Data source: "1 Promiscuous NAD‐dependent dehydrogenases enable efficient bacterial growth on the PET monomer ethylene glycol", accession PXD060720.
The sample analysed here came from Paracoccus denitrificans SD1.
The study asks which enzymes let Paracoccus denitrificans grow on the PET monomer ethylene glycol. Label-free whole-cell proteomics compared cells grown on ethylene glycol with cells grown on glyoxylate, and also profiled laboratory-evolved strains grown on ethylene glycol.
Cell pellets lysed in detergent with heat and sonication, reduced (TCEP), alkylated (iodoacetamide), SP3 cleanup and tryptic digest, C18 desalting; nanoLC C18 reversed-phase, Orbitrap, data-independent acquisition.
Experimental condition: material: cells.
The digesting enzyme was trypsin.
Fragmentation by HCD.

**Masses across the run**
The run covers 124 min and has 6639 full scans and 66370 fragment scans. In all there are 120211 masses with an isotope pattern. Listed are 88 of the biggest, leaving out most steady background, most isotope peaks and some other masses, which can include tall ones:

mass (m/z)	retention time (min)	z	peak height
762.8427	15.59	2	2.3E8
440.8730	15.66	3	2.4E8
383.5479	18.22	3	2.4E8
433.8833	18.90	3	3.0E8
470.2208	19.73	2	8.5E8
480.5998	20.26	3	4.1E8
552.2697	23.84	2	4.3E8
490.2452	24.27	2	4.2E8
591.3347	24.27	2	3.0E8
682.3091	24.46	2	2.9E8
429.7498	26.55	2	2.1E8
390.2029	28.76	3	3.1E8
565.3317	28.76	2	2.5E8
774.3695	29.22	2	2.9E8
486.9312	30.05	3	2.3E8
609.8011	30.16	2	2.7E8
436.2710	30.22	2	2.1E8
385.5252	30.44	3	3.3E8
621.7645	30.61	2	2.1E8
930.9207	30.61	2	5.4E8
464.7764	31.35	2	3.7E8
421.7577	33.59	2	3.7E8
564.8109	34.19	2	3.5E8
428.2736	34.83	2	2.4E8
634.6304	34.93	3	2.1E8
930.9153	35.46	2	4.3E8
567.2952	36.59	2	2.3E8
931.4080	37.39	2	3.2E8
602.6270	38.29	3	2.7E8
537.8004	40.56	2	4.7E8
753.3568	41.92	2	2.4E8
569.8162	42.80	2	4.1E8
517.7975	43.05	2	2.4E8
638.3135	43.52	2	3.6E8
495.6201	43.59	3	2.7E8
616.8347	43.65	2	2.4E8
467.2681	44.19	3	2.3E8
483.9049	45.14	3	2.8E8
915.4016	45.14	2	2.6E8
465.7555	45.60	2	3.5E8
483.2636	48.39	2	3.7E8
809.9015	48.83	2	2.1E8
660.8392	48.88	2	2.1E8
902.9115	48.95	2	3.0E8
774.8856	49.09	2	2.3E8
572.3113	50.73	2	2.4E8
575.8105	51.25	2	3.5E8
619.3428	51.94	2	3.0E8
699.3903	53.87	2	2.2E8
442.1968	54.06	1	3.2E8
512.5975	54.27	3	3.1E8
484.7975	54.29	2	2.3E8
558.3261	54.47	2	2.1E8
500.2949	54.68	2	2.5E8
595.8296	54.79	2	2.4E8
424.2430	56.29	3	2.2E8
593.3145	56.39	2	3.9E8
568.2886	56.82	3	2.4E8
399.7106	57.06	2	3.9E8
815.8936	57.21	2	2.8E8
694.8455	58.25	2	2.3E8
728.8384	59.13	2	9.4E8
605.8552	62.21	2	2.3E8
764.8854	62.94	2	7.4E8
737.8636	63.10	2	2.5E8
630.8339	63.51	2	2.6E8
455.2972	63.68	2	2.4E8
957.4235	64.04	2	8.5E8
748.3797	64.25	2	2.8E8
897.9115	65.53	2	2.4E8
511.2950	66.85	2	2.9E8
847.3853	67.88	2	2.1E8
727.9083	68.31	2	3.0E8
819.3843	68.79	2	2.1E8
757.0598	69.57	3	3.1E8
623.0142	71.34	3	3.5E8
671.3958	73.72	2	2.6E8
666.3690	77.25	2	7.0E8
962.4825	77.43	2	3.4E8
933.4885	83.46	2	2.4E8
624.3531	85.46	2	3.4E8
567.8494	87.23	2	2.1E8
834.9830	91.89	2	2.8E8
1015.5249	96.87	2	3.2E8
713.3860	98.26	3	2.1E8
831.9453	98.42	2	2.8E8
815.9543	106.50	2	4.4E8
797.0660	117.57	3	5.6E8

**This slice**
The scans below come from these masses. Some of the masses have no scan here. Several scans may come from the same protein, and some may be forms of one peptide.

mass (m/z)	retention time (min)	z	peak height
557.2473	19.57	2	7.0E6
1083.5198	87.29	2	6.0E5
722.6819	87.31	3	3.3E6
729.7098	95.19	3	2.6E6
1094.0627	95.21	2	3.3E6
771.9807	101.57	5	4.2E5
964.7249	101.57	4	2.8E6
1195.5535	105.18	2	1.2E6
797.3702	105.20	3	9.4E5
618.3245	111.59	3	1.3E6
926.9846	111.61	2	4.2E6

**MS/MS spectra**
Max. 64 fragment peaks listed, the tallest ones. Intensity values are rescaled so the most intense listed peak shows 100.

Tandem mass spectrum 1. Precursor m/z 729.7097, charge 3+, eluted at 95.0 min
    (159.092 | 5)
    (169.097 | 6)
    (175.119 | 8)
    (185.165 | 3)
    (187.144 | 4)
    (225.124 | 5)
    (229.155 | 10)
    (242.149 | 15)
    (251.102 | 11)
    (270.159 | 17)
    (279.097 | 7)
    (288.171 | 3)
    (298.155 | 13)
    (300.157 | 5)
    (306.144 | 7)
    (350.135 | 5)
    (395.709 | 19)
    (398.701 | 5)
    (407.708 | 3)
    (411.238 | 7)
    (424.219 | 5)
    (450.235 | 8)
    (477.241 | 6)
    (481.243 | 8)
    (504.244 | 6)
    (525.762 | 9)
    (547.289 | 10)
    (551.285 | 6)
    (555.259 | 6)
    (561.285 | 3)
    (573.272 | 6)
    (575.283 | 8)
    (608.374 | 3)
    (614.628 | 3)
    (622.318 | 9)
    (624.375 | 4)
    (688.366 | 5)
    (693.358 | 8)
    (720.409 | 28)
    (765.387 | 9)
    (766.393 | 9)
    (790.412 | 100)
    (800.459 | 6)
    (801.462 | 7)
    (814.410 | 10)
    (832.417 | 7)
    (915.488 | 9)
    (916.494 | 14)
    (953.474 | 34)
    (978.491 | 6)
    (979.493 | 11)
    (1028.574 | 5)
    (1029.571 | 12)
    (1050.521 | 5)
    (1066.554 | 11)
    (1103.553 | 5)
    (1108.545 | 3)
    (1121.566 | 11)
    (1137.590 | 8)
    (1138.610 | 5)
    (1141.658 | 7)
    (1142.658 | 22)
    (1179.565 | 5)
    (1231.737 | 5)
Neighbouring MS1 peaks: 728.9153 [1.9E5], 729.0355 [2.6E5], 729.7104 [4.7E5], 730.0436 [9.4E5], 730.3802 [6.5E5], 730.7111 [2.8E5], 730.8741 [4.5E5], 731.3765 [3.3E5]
Peptide: LQSAFPTSFAALYPAATTMAK
Reliability: high
From: TRAP dicarboxylate transporter-DctP subunit (Pden_0193, A1AYG5)
Peak labels: y8+ at 790.412 | y9+ at 953.474 | y8++ at 395.709 | b2+ at 242.149 | b9+ at 979.493 | b11+ at 1121.566 | y10+ at 1066.554 | b5+ at 547.289 | b8-H2O+ at 814.410 | y6+ at 622.318 | y4+ at 450.235 | int PTSFAA at 575.283 | y11+ at 1137.590 | y7+ at 693.358 | b8+ at 832.417 | int SAF at 306.144 | y9++ at 477.241 | int PTSFA at 504.244 | y5+ at 551.285 | int PA at 169.097 | int PAATTM at 573.272 | b11-H2O+ at 1103.553 | b10+ at 1050.521 | b2-NH3+ at 225.124

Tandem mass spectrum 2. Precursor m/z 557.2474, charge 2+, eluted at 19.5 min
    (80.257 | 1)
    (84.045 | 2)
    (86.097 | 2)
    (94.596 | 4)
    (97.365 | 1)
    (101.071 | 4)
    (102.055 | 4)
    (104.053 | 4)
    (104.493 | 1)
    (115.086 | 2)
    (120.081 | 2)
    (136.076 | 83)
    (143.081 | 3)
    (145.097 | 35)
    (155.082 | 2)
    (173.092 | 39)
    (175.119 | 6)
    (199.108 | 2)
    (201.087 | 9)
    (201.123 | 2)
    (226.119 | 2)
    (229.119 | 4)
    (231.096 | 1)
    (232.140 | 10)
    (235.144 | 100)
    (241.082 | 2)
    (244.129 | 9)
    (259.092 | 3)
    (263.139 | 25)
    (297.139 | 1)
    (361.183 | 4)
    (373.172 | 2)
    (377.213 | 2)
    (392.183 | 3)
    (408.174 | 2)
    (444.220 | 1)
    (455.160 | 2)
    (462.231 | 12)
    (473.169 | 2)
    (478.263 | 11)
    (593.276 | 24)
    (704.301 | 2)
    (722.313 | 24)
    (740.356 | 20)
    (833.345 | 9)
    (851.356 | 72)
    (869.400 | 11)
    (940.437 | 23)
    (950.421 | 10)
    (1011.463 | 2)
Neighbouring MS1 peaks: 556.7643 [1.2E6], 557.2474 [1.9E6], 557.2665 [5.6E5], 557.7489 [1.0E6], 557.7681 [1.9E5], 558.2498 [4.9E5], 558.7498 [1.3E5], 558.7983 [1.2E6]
Peptide: YVEEMTEGR
Reliability: high
From: TRAP dicarboxylate transporter-DctP subunit (Pden_0193, A1AYG5)
Peak labels: a2+ at 235.144 | Imm-Y at 136.076 | y7+ at 851.356 | b2+ at 263.139 | y5+ at 593.276 | y6+ at 722.313 | y4+ at 462.231 | y2+ at 232.140 | y8+ at 950.421 | y7-H2O+ at 833.345 | y1+ at 175.119 | y3+ at 361.183 | Imm-M at 104.053 | Imm-E at 102.055 | int VE at 229.119 | int EE at 259.092 | b3+ at 392.183 | int VE-CO at 201.123 | Imm-E-H2O at 84.045 | y6-H2O+ at 704.301 | int EE-H2O at 241.082 | int TE at 231.096 | y5++ at 297.139 | y4-H2O+ at 444.220
Likely also present: TAAEFDTTTR [z=2] - b2+ at 173.092 | b3+ at 244.129 | b4+ at 373.172 | y3+ at 377.213 | y4+ at 478.263 | y6+ at 740.356 | y7+ at 869.400 | y8+ at 940.437

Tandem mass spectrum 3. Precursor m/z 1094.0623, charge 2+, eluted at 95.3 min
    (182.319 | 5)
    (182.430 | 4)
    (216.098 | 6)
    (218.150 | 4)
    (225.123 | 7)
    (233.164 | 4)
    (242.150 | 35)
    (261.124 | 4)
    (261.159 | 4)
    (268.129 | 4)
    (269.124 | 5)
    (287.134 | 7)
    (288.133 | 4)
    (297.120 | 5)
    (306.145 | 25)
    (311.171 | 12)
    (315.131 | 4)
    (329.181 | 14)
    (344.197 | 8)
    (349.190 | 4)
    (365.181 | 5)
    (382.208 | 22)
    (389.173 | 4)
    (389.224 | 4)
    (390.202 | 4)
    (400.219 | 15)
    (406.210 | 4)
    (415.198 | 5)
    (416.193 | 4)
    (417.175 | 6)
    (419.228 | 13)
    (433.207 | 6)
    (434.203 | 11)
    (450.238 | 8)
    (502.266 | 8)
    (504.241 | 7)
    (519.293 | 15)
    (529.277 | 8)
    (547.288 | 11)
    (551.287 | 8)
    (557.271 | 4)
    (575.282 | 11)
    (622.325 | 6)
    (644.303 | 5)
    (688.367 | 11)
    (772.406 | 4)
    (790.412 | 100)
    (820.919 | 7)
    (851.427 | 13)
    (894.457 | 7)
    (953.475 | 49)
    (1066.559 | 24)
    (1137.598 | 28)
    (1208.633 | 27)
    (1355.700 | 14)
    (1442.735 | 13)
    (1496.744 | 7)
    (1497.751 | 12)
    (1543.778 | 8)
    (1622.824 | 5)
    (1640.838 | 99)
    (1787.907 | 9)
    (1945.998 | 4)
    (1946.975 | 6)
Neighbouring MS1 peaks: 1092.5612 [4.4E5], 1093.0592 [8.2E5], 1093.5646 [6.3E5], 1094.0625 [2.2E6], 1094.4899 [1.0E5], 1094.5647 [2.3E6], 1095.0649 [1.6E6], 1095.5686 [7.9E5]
The same neutral mass as scan 1, at another charge and at about the same time. The peaks in common include that scan's b5+, y4+, y5+, y6+, y8+, y9+, y10+ and y11+.
Peptide: LQSAFPTSFAALYPAATTMAK
Reliability: high
From: TRAP dicarboxylate transporter-DctP subunit (Pden_0193, A1AYG5)
Peak labels: y8+ at 790.412 | y16+ at 1640.838 | y9+ at 953.475 | b2+ at 242.150 | y11+ at 1137.598 | y12+ at 1208.633 | int SAF at 306.145 | y10+ at 1066.559 | b4-H2O+ at 382.208 | a5+ at 519.293 | b4+ at 400.219 | b3+ at 329.181 | y13+ at 1355.700 | y14+ at 1442.735 | int AALY at 419.228 | b3-H2O+ at 311.171 | int PTSFAA at 575.282 | b5+ at 547.288 | int QSAF at 434.203 | y17+ at 1787.907 | y4+ at 450.238 | b5-H2O+ at 529.277 | y5+ at 551.287 | y15+ at 1543.778 | int PTSFA at 504.241 | y17++ at 894.457 | y16++ at 820.919 | int QSA at 287.134 | b2-NH3+ at 225.123 | int QS at 216.098 | y4-NH3+ at 433.207 | y6+ at 622.325 | y16-H2O+ at 1622.824 | int QSA-H2O at 269.124 | y3+ at 349.190 | int SAF-H2O at 288.133 | int YP at 261.124 | y2+ at 218.150

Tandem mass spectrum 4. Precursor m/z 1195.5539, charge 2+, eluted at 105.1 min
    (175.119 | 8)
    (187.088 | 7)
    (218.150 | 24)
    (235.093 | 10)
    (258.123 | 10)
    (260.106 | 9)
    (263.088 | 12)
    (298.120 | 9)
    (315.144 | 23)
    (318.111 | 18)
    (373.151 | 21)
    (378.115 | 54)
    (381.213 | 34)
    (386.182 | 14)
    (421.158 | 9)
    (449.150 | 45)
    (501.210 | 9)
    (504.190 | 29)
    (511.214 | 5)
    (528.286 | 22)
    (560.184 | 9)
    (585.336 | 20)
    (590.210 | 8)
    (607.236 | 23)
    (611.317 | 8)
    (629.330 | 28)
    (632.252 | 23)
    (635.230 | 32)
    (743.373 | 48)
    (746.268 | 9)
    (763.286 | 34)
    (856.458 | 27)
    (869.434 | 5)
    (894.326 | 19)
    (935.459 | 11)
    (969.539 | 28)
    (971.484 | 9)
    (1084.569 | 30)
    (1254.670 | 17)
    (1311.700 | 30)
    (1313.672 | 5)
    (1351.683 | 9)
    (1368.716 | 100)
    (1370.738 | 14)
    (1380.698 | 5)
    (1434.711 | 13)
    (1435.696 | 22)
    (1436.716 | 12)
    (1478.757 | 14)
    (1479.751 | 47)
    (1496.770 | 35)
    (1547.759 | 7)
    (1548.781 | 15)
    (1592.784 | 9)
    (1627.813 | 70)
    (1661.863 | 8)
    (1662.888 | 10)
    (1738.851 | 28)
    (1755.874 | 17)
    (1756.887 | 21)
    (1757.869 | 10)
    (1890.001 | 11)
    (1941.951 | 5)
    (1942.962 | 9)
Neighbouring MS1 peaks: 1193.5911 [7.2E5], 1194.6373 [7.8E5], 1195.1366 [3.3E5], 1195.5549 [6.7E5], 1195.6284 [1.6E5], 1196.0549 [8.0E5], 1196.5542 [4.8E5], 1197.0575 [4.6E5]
Peptide: MMDAWQMQGGGLDLLNTFYAK
Reliability: high
From: TRAP dicarboxylate transporter-DctP subunit (Pden_0193, A1AYG5)
Peak labels: y13+ at 1368.716 | y15+ at 1627.813 | b3+ at 378.115 | y6+ at 743.373 | y14-NH3+ at 1479.751 | b4+ at 449.150 | y14+ at 1496.770 | b6+ at 763.286 | y3+ at 381.213 | b5+ at 635.230 | y12+ at 1311.700 | y9+ at 1084.569 | int MDAW at 504.190 | y5+ at 629.330 | y16-NH3+ at 1738.851 | y8+ at 969.539 | y7+ at 856.458 | y2+ at 218.150 | a5+ at 607.236 | int WQ at 315.144 | y4+ at 528.286 | y16+ M+1 at 1756.887 | int DAW at 373.151 | b7+ at 894.326 | int MDA at 318.111 | y16+ at 1755.874 | y11+ at 1254.670 | y14-H2O+ at 1478.757 | int AWQ at 386.182 | b2+ at 263.088 | a2+ at 235.093 | int AW at 258.123 | int QM at 260.106 | y17+ M+1 at 1942.962 | y17++ at 971.484 | y13-NH3+ at 1351.683 | b6-NH3+ at 746.268 | a4+ at 421.158 | int DAWQ at 501.210 | y5-H2O+ at 611.317 | y16-H2O++ at 869.434 | y17+ at 1941.951

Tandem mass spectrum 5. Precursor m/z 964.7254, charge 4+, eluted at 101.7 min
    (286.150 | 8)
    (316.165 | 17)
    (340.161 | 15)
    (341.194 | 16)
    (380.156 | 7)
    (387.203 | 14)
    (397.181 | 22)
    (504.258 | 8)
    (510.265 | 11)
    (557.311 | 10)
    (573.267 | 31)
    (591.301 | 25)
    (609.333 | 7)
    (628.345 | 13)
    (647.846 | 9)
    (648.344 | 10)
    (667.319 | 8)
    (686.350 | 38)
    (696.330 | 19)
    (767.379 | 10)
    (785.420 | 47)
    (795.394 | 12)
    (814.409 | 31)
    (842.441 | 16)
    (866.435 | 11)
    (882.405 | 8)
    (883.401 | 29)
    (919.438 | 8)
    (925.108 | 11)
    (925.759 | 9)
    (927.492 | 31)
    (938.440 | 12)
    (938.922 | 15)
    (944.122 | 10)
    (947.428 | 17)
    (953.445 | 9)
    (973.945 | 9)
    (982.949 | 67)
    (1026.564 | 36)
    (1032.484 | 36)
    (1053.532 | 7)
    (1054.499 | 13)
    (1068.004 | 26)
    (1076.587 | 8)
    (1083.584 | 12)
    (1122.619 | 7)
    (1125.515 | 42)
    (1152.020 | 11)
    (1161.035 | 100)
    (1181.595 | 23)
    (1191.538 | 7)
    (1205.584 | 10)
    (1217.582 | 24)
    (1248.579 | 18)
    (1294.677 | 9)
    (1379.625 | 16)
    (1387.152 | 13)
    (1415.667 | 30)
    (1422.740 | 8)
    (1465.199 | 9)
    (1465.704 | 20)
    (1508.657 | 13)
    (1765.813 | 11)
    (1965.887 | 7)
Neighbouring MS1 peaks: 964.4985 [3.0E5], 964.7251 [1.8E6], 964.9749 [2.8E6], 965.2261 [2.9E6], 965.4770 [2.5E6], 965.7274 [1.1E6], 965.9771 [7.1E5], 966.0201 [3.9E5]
Peptide: IQPFAAGEIVGPNQIADAVAQGTVEMGHTASQYYHGK
Reliability: high
From: TRAP dicarboxylate transporter-DctP subunit (Pden_0193, A1AYG5)
Peak labels: y22++ at 1161.035 | y18++ at 982.949 | y21++ at 1125.515 | b10+ at 1026.564 | y19++ at 1032.484 | int PFAAGE at 573.267 | b9+ at 927.492 | b8+ at 814.409 | y27++ at 1415.667 | y16++ at 883.401 | y20++ at 1068.004 | y23++ at 1217.582 | int GPNQ at 397.181 | y28++ M+1 at 1465.704 | y11+ at 1248.579 | int PFA at 316.165 | y17++ at 947.428 | y3+ at 341.194 | y12+ at 1379.625 | int PNQ at 340.161 | y17-NH3++ at 938.922 | int PFAA at 387.203 | y9+ at 1054.499 | y26++ at 1387.152 | y13+ at 1508.657 | b6+ at 628.345 | b11+ at 1083.584 | y16+ at 1765.813 | y26+++ at 925.108 | y22-H2O++ at 1152.020 | y35+++ at 1205.584 | b5+ at 557.311 | y27+++ at 944.122 | b13+ at 1294.677 | y28++ at 1465.199 | y8+ at 953.445 | y18-H2O++ at 973.945 | y5+ at 667.319 | b14+ at 1422.740 | y4+ at 504.258 | y7+ at 882.405

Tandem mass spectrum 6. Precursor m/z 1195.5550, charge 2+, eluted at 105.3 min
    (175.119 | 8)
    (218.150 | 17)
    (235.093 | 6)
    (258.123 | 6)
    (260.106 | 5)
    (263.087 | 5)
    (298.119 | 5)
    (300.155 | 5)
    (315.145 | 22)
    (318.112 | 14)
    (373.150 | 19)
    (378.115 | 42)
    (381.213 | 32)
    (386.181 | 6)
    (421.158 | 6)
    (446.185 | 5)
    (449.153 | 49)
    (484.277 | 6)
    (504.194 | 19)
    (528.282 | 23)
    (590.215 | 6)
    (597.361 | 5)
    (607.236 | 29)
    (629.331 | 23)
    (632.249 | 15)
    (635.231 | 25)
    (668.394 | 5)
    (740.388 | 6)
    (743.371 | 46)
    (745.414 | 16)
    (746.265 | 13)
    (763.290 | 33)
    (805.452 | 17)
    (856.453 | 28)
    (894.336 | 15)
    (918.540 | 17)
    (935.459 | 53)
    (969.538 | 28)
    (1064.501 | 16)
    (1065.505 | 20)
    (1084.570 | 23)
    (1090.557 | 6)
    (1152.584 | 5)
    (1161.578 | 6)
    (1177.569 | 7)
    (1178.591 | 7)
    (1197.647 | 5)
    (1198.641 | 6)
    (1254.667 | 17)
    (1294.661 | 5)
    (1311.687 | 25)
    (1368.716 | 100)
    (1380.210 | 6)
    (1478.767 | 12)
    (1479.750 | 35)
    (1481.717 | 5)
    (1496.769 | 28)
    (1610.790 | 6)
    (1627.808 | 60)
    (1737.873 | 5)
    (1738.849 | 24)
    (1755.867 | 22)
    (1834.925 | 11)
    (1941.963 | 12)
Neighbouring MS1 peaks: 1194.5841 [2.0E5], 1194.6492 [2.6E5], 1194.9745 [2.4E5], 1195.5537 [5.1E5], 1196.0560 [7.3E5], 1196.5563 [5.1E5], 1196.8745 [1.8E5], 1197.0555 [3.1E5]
Same precursor as scan 4 and at about the same time. Recurring here: that scan's y9+, y11+, y12+, y13+, y14+, y15+, y16+ and y17+.
Peptide: MMDAWQMQGGGLDLLNTFYAK
Reliability: high
From: TRAP dicarboxylate transporter-DctP subunit (Pden_0193, A1AYG5)
Peak labels: y13+ at 1368.716 | y15+ at 1627.808 | b4+ at 449.153 | y6+ at 743.371 | b3+ at 378.115 | y14-NH3+ at 1479.750 | b6+ at 763.290 | y3+ at 381.213 | a5+ at 607.236 | y14+ at 1496.769 | y7+ at 856.453 | y8+ at 969.538 | b5+ at 635.231 | y12+ at 1311.687 | y16-NH3+ at 1738.849 | y5+ at 629.331 | y4+ at 528.282 | y9+ at 1084.570 | int WQ at 315.145 | y16+ at 1755.867 | int DAW at 373.150 | int MDAW at 504.194 | y2+ at 218.150 | y11+ at 1254.667 | y19++ at 1064.501 | b7+ at 894.336 | int MDA at 318.112 | b6-NH3+ at 746.265 | y17+ at 1941.963 | y14-H2O+ at 1478.767 | a4+ at 421.158 | int AWQ at 386.181 | y10+ M+1 at 1198.641 | a2+ at 235.093 | y15-NH3+ at 1610.790 | int AW at 258.123 | y12-NH3+ at 1294.661 | y16-H2O+ at 1737.873 | y10+ at 1197.647 | int QM at 260.106 | b2+ at 263.087 | int WQM at 446.185

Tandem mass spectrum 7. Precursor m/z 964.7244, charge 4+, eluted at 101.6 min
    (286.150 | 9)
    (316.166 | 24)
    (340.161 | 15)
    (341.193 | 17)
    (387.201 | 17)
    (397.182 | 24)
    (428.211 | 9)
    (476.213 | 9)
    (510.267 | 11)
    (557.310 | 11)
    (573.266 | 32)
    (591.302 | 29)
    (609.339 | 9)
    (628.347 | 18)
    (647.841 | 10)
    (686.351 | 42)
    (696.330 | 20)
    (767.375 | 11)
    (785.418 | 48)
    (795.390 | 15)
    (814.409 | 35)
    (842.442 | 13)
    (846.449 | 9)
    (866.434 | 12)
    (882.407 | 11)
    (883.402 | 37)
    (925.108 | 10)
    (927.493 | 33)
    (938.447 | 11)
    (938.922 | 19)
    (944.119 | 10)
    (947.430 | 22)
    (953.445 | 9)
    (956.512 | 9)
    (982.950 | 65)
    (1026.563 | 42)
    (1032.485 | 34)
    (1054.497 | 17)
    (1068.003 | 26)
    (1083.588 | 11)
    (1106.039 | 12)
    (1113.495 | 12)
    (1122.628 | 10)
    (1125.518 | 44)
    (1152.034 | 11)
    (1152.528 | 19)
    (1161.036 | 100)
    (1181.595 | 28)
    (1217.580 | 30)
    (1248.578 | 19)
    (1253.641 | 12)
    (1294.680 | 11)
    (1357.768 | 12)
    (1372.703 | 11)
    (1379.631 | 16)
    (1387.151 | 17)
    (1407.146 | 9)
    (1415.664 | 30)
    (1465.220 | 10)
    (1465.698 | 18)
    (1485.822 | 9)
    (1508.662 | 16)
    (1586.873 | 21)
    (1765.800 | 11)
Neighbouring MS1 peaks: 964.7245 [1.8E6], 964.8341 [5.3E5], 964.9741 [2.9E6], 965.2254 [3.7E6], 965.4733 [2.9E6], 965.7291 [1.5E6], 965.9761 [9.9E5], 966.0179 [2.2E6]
Same precursor as scan 5 and at about the same time. The peaks in common include that scan's y20++, y21++, y22++, y23++, y26++, y26+++, y27++ and y27+++.
Peptide: IQPFAAGEIVGPNQIADAVAQGTVEMGHTASQYYHGK
Reliability: high
From: TRAP dicarboxylate transporter-DctP subunit (Pden_0193, A1AYG5)
Peak labels: y22++ at 1161.036 | y18++ at 982.950 | y21++ at 1125.518 | b10+ at 1026.563 | y16++ at 883.402 | b8+ at 814.409 | y19++ at 1032.485 | b9+ at 927.493 | int PFAAGE at 573.266 | y23++ at 1217.580 | y27++ at 1415.664 | y20++ at 1068.003 | int GPNQ at 397.182 | int PFA at 316.166 | y17++ at 947.430 | y11+ at 1248.578 | y22-NH3++ at 1152.528 | y17-NH3++ at 938.922 | b6+ at 628.347 | int PFAA at 387.201 | y26++ at 1387.151 | y9+ at 1054.497 | y3+ at 341.193 | y13+ at 1508.662 | int PNQ at 340.161 | b11+ at 1083.588 | y22-H2O++ at 1152.034 | y7+ at 882.407 | b5+ at 557.310 | y16+ at 1765.800 | b13+ at 1294.680 | y27+++ at 944.119 | y26+++ at 925.108 | y8+ at 953.445 | y27-NH3++ at 1407.146

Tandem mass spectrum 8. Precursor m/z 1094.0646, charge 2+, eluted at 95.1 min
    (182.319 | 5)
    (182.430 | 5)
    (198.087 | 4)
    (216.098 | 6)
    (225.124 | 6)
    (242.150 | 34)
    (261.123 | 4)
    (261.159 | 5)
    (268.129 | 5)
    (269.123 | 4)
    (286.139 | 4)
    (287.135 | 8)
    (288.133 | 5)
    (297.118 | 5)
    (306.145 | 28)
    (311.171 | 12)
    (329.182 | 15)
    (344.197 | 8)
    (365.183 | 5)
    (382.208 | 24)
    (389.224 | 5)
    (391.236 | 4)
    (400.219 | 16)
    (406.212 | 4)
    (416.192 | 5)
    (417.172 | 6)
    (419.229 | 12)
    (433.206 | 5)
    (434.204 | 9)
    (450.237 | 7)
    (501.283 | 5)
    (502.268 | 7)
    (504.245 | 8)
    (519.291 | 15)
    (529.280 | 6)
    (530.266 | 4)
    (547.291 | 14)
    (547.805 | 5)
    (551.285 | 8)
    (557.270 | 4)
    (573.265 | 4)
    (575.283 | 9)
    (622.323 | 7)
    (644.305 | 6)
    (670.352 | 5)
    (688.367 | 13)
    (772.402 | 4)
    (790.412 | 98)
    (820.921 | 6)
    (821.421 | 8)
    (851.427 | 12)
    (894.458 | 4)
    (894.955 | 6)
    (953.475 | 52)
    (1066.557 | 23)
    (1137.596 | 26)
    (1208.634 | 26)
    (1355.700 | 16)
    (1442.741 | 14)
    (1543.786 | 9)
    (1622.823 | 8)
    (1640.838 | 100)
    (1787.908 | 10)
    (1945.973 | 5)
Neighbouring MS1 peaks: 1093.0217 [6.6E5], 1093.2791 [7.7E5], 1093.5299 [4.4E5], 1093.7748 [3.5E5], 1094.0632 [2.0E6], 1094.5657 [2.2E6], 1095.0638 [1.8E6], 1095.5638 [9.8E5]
Same precursor as scan 3 and at about the same time. The peaks in common include scan 3's y12+, y13+, y14+, y15+, y16+, y16++, y17+ and y17++.
Peptide: LQSAFPTSFAALYPAATTMAK
Reliability: high
From: TRAP dicarboxylate transporter-DctP subunit (Pden_0193, A1AYG5)
Peak labels: y16+ at 1640.838 | y8+ at 790.412 | y9+ at 953.475 | b2+ at 242.150 | int SAF at 306.145 | y12+ at 1208.634 | y11+ at 1137.596 | b4-H2O+ at 382.208 | y10+ at 1066.557 | b4+ at 400.219 | y13+ at 1355.700 | a5+ at 519.291 | b3+ at 329.182 | b5+ at 547.291 | y14+ at 1442.741 | int AALY at 419.229 | b3-H2O+ at 311.171 | y17+ at 1787.908 | int QSAF at 434.204 | int PTSFAA at 575.283 | y15+ at 1543.786 | int PTSFA at 504.245 | y16++ M+1 at 821.421 | int QSA at 287.135 | y16-H2O+ at 1622.823 | y5+ at 551.285 | y4+ at 450.237 | y6+ at 622.323 | b5-H2O+ at 529.280 | int QS at 216.098 | y17++ M+1 at 894.955 | b2-NH3+ at 225.124 | y16++ at 820.921 | int SAF-H2O at 288.133 | y4-NH3+ at 433.206 | int PTS-H2O at 268.129 | y19+ at 1945.973 | b5-NH3+ at 530.266 | int QSA-H2O at 269.123 | y17++ at 894.458 | y15++ at 772.402 | int PTS at 286.139 | int QS-H2O at 198.087 | int YP at 261.123

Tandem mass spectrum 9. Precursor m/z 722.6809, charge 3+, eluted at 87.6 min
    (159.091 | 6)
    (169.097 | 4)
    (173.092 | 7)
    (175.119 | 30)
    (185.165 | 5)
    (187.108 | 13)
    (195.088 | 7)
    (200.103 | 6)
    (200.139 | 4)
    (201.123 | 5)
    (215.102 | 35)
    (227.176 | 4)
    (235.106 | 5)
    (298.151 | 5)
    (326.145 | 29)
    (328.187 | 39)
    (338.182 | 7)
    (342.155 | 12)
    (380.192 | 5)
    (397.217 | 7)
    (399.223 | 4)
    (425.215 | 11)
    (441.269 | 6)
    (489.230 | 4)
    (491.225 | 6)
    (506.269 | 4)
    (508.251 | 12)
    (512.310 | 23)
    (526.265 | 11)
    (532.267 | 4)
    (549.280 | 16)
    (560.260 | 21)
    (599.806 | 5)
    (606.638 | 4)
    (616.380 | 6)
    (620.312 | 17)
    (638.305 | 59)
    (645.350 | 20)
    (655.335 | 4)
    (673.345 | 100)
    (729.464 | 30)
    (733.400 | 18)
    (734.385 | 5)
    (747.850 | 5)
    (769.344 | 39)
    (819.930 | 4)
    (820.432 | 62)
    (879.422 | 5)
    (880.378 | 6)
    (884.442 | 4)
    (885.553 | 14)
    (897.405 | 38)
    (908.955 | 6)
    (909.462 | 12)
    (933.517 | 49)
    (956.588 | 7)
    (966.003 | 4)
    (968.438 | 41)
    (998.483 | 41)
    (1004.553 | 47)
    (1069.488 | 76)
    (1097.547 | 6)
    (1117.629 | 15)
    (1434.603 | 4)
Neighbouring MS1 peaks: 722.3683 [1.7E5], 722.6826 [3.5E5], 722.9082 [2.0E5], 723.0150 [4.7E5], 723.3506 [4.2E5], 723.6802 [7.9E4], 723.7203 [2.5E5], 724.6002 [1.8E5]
Peptide: HGFFALPGGNVTAQMGGWYR
Reliability: high
From: TRAP dicarboxylate transporter-DctP subunit (Pden_0193, A1AYG5)
Peak labels: b6+ at 673.345 | y9+ at 1069.488 | y5+ at 638.305 | b10+ at 998.483 | y8+ at 968.438 | y6+ at 769.344 | y7+ at 897.405 | y1+ at 175.119 | int PGGN at 326.145 | b5+ at 560.260 | a6+ at 645.350 | b11++ at 549.280 | b3+ at 342.155 | int PGGNV at 425.215 | int PGGNVT at 526.265 | int TA at 173.092 | y2+ at 338.182 | b2+ at 195.088 | y7-NH3+ at 880.378 | Imm-W at 159.091 | int AQ at 200.103 | b11+ at 1097.547 | int VT at 201.123 | b12++ at 599.806 | b6-H2O+ at 655.335 | b9+ at 884.442 | a5+ at 532.267

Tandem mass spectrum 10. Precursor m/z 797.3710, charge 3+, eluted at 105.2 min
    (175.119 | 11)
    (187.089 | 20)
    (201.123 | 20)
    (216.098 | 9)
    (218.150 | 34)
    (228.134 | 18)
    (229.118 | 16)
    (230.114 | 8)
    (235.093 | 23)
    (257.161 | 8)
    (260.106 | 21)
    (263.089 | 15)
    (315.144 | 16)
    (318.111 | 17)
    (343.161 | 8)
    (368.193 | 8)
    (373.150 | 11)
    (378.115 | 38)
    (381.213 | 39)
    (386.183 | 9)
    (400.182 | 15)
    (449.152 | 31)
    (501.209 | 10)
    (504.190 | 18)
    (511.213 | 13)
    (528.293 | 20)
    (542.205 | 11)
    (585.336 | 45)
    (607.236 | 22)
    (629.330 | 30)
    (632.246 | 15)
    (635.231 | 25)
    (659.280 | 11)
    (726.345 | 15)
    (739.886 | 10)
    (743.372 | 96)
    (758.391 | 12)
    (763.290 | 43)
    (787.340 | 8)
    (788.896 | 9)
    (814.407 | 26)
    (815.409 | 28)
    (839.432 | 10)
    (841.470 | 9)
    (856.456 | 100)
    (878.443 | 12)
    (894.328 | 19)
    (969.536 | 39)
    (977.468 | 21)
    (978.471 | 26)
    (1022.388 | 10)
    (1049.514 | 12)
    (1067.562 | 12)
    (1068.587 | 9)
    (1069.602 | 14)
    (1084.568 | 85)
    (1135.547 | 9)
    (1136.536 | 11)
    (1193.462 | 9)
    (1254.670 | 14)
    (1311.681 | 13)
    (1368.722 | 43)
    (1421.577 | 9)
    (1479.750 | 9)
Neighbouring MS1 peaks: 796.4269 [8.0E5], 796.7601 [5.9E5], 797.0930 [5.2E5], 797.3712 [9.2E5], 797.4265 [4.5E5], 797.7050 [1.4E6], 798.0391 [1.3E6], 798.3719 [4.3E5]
Same neutral mass as scan 4, in a different charge state and at about the same time. Recurring here: scan 4's y3+, y5+, y6+, y7+, y8+, y9+, y11+ and y13+.
Peptide: MMDAWQMQGGGLDLLNTFYAK
Reliability: high
From: TRAP dicarboxylate transporter-DctP subunit (Pden_0193, A1AYG5)
Peak labels: y7+ at 856.456 | y6+ at 743.372 | y9+ at 1084.568 | b6+ at 763.290 | y13+ at 1368.722 | y3+ at 381.213 | y8+ at 969.536 | b3+ at 378.115 | y2+ at 218.150 | b4+ at 449.152 | y5+ at 629.330 | y15++ at 814.407 | b5+ at 635.231 | a2+ at 235.093 | a5+ at 607.236 | int QM at 260.106 | y2-NH3+ at 201.123 | b7+ at 894.328 | int LN at 228.134 | int MDAW at 504.190 | int MDA at 318.111 | int WQ at 315.144 | int LD at 229.118 | b2+ at 263.089 | y6-NH3+ at 726.345 | y11+ at 1254.670 | y16++ at 878.443 | int DAW at 373.150 | y14-H2O++ at 739.886 | y7-NH3+ at 839.432 | int DAWQ at 501.209 | b8+ at 1022.388 | y14-NH3+ at 1479.750 | b13+ at 1421.577 | int AWQ at 386.183 | int NT at 216.098 | b11+ at 1193.462 | int GGLD at 343.161

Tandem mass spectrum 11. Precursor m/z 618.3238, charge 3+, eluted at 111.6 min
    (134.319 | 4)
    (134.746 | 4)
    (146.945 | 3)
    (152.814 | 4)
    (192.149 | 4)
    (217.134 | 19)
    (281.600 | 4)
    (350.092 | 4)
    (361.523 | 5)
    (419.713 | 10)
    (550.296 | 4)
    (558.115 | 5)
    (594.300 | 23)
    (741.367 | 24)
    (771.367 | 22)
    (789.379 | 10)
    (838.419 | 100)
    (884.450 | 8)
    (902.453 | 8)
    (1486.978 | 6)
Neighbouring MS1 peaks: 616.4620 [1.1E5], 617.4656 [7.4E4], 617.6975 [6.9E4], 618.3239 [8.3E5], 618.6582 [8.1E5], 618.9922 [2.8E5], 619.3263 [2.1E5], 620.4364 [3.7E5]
Peptide: DPAFSLGTLLPFGFNTR
Reliability: fairly high
From: TRAP dicarboxylate transporter-DctP subunit (Pden_0193, A1AYG5)
Peak labels: y7+ at 838.419 | y6+ at 741.367 | y5+ at 594.300 | b8-H2O+ at 771.367 | b8+ at 789.379 | y7++ at 419.713 | b9-H2O+ at 884.450 | b9+ at 902.453

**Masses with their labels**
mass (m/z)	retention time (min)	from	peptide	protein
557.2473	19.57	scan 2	YVEEMTEGR	TRAP dicarboxylate transporter-DctP subunit (A1AYG5)
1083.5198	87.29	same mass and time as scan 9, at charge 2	HGFFALPGGNVTAQMGGWYR	TRAP dicarboxylate transporter-DctP subunit (A1AYG5)
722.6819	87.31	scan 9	HGFFALPGGNVTAQMGGWYR	TRAP dicarboxylate transporter-DctP subunit (A1AYG5)
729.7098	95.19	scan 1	LQSAFPTSFAALYPAATTMAK	TRAP dicarboxylate transporter-DctP subunit (A1AYG5)
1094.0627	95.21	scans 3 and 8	LQSAFPTSFAALYPAATTMAK	TRAP dicarboxylate transporter-DctP subunit (A1AYG5)
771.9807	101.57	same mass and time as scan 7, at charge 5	IQPFAAGEIVGPNQIADAVAQGTVEMGHTASQYYHGK	TRAP dicarboxylate transporter-DctP subunit (A1AYG5)
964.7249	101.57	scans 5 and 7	IQPFAAGEIVGPNQIADAVAQGTVEMGHTASQYYHGK	TRAP dicarboxylate transporter-DctP subunit (A1AYG5)
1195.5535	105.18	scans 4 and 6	MMDAWQMQGGGLDLLNTFYAK	TRAP dicarboxylate transporter-DctP subunit (A1AYG5)
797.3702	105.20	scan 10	MMDAWQMQGGGLDLLNTFYAK	TRAP dicarboxylate transporter-DctP subunit (A1AYG5)
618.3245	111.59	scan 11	DPAFSLGTLLPFGFNTR	TRAP dicarboxylate transporter-DctP subunit (A1AYG5)
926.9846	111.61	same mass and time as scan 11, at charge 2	DPAFSLGTLLPFGFNTR	TRAP dicarboxylate transporter-DctP subunit (A1AYG5)

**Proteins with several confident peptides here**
- Scans 1, 2, 3, 4, 5, 6, 7, 8, 9, 10 and 11: 6 peptides of TRAP dicarboxylate transporter-DctP subunit (Pden_0193, A1AYG5). These scans cover residues 35-64 and 67-161 of its 362 residues.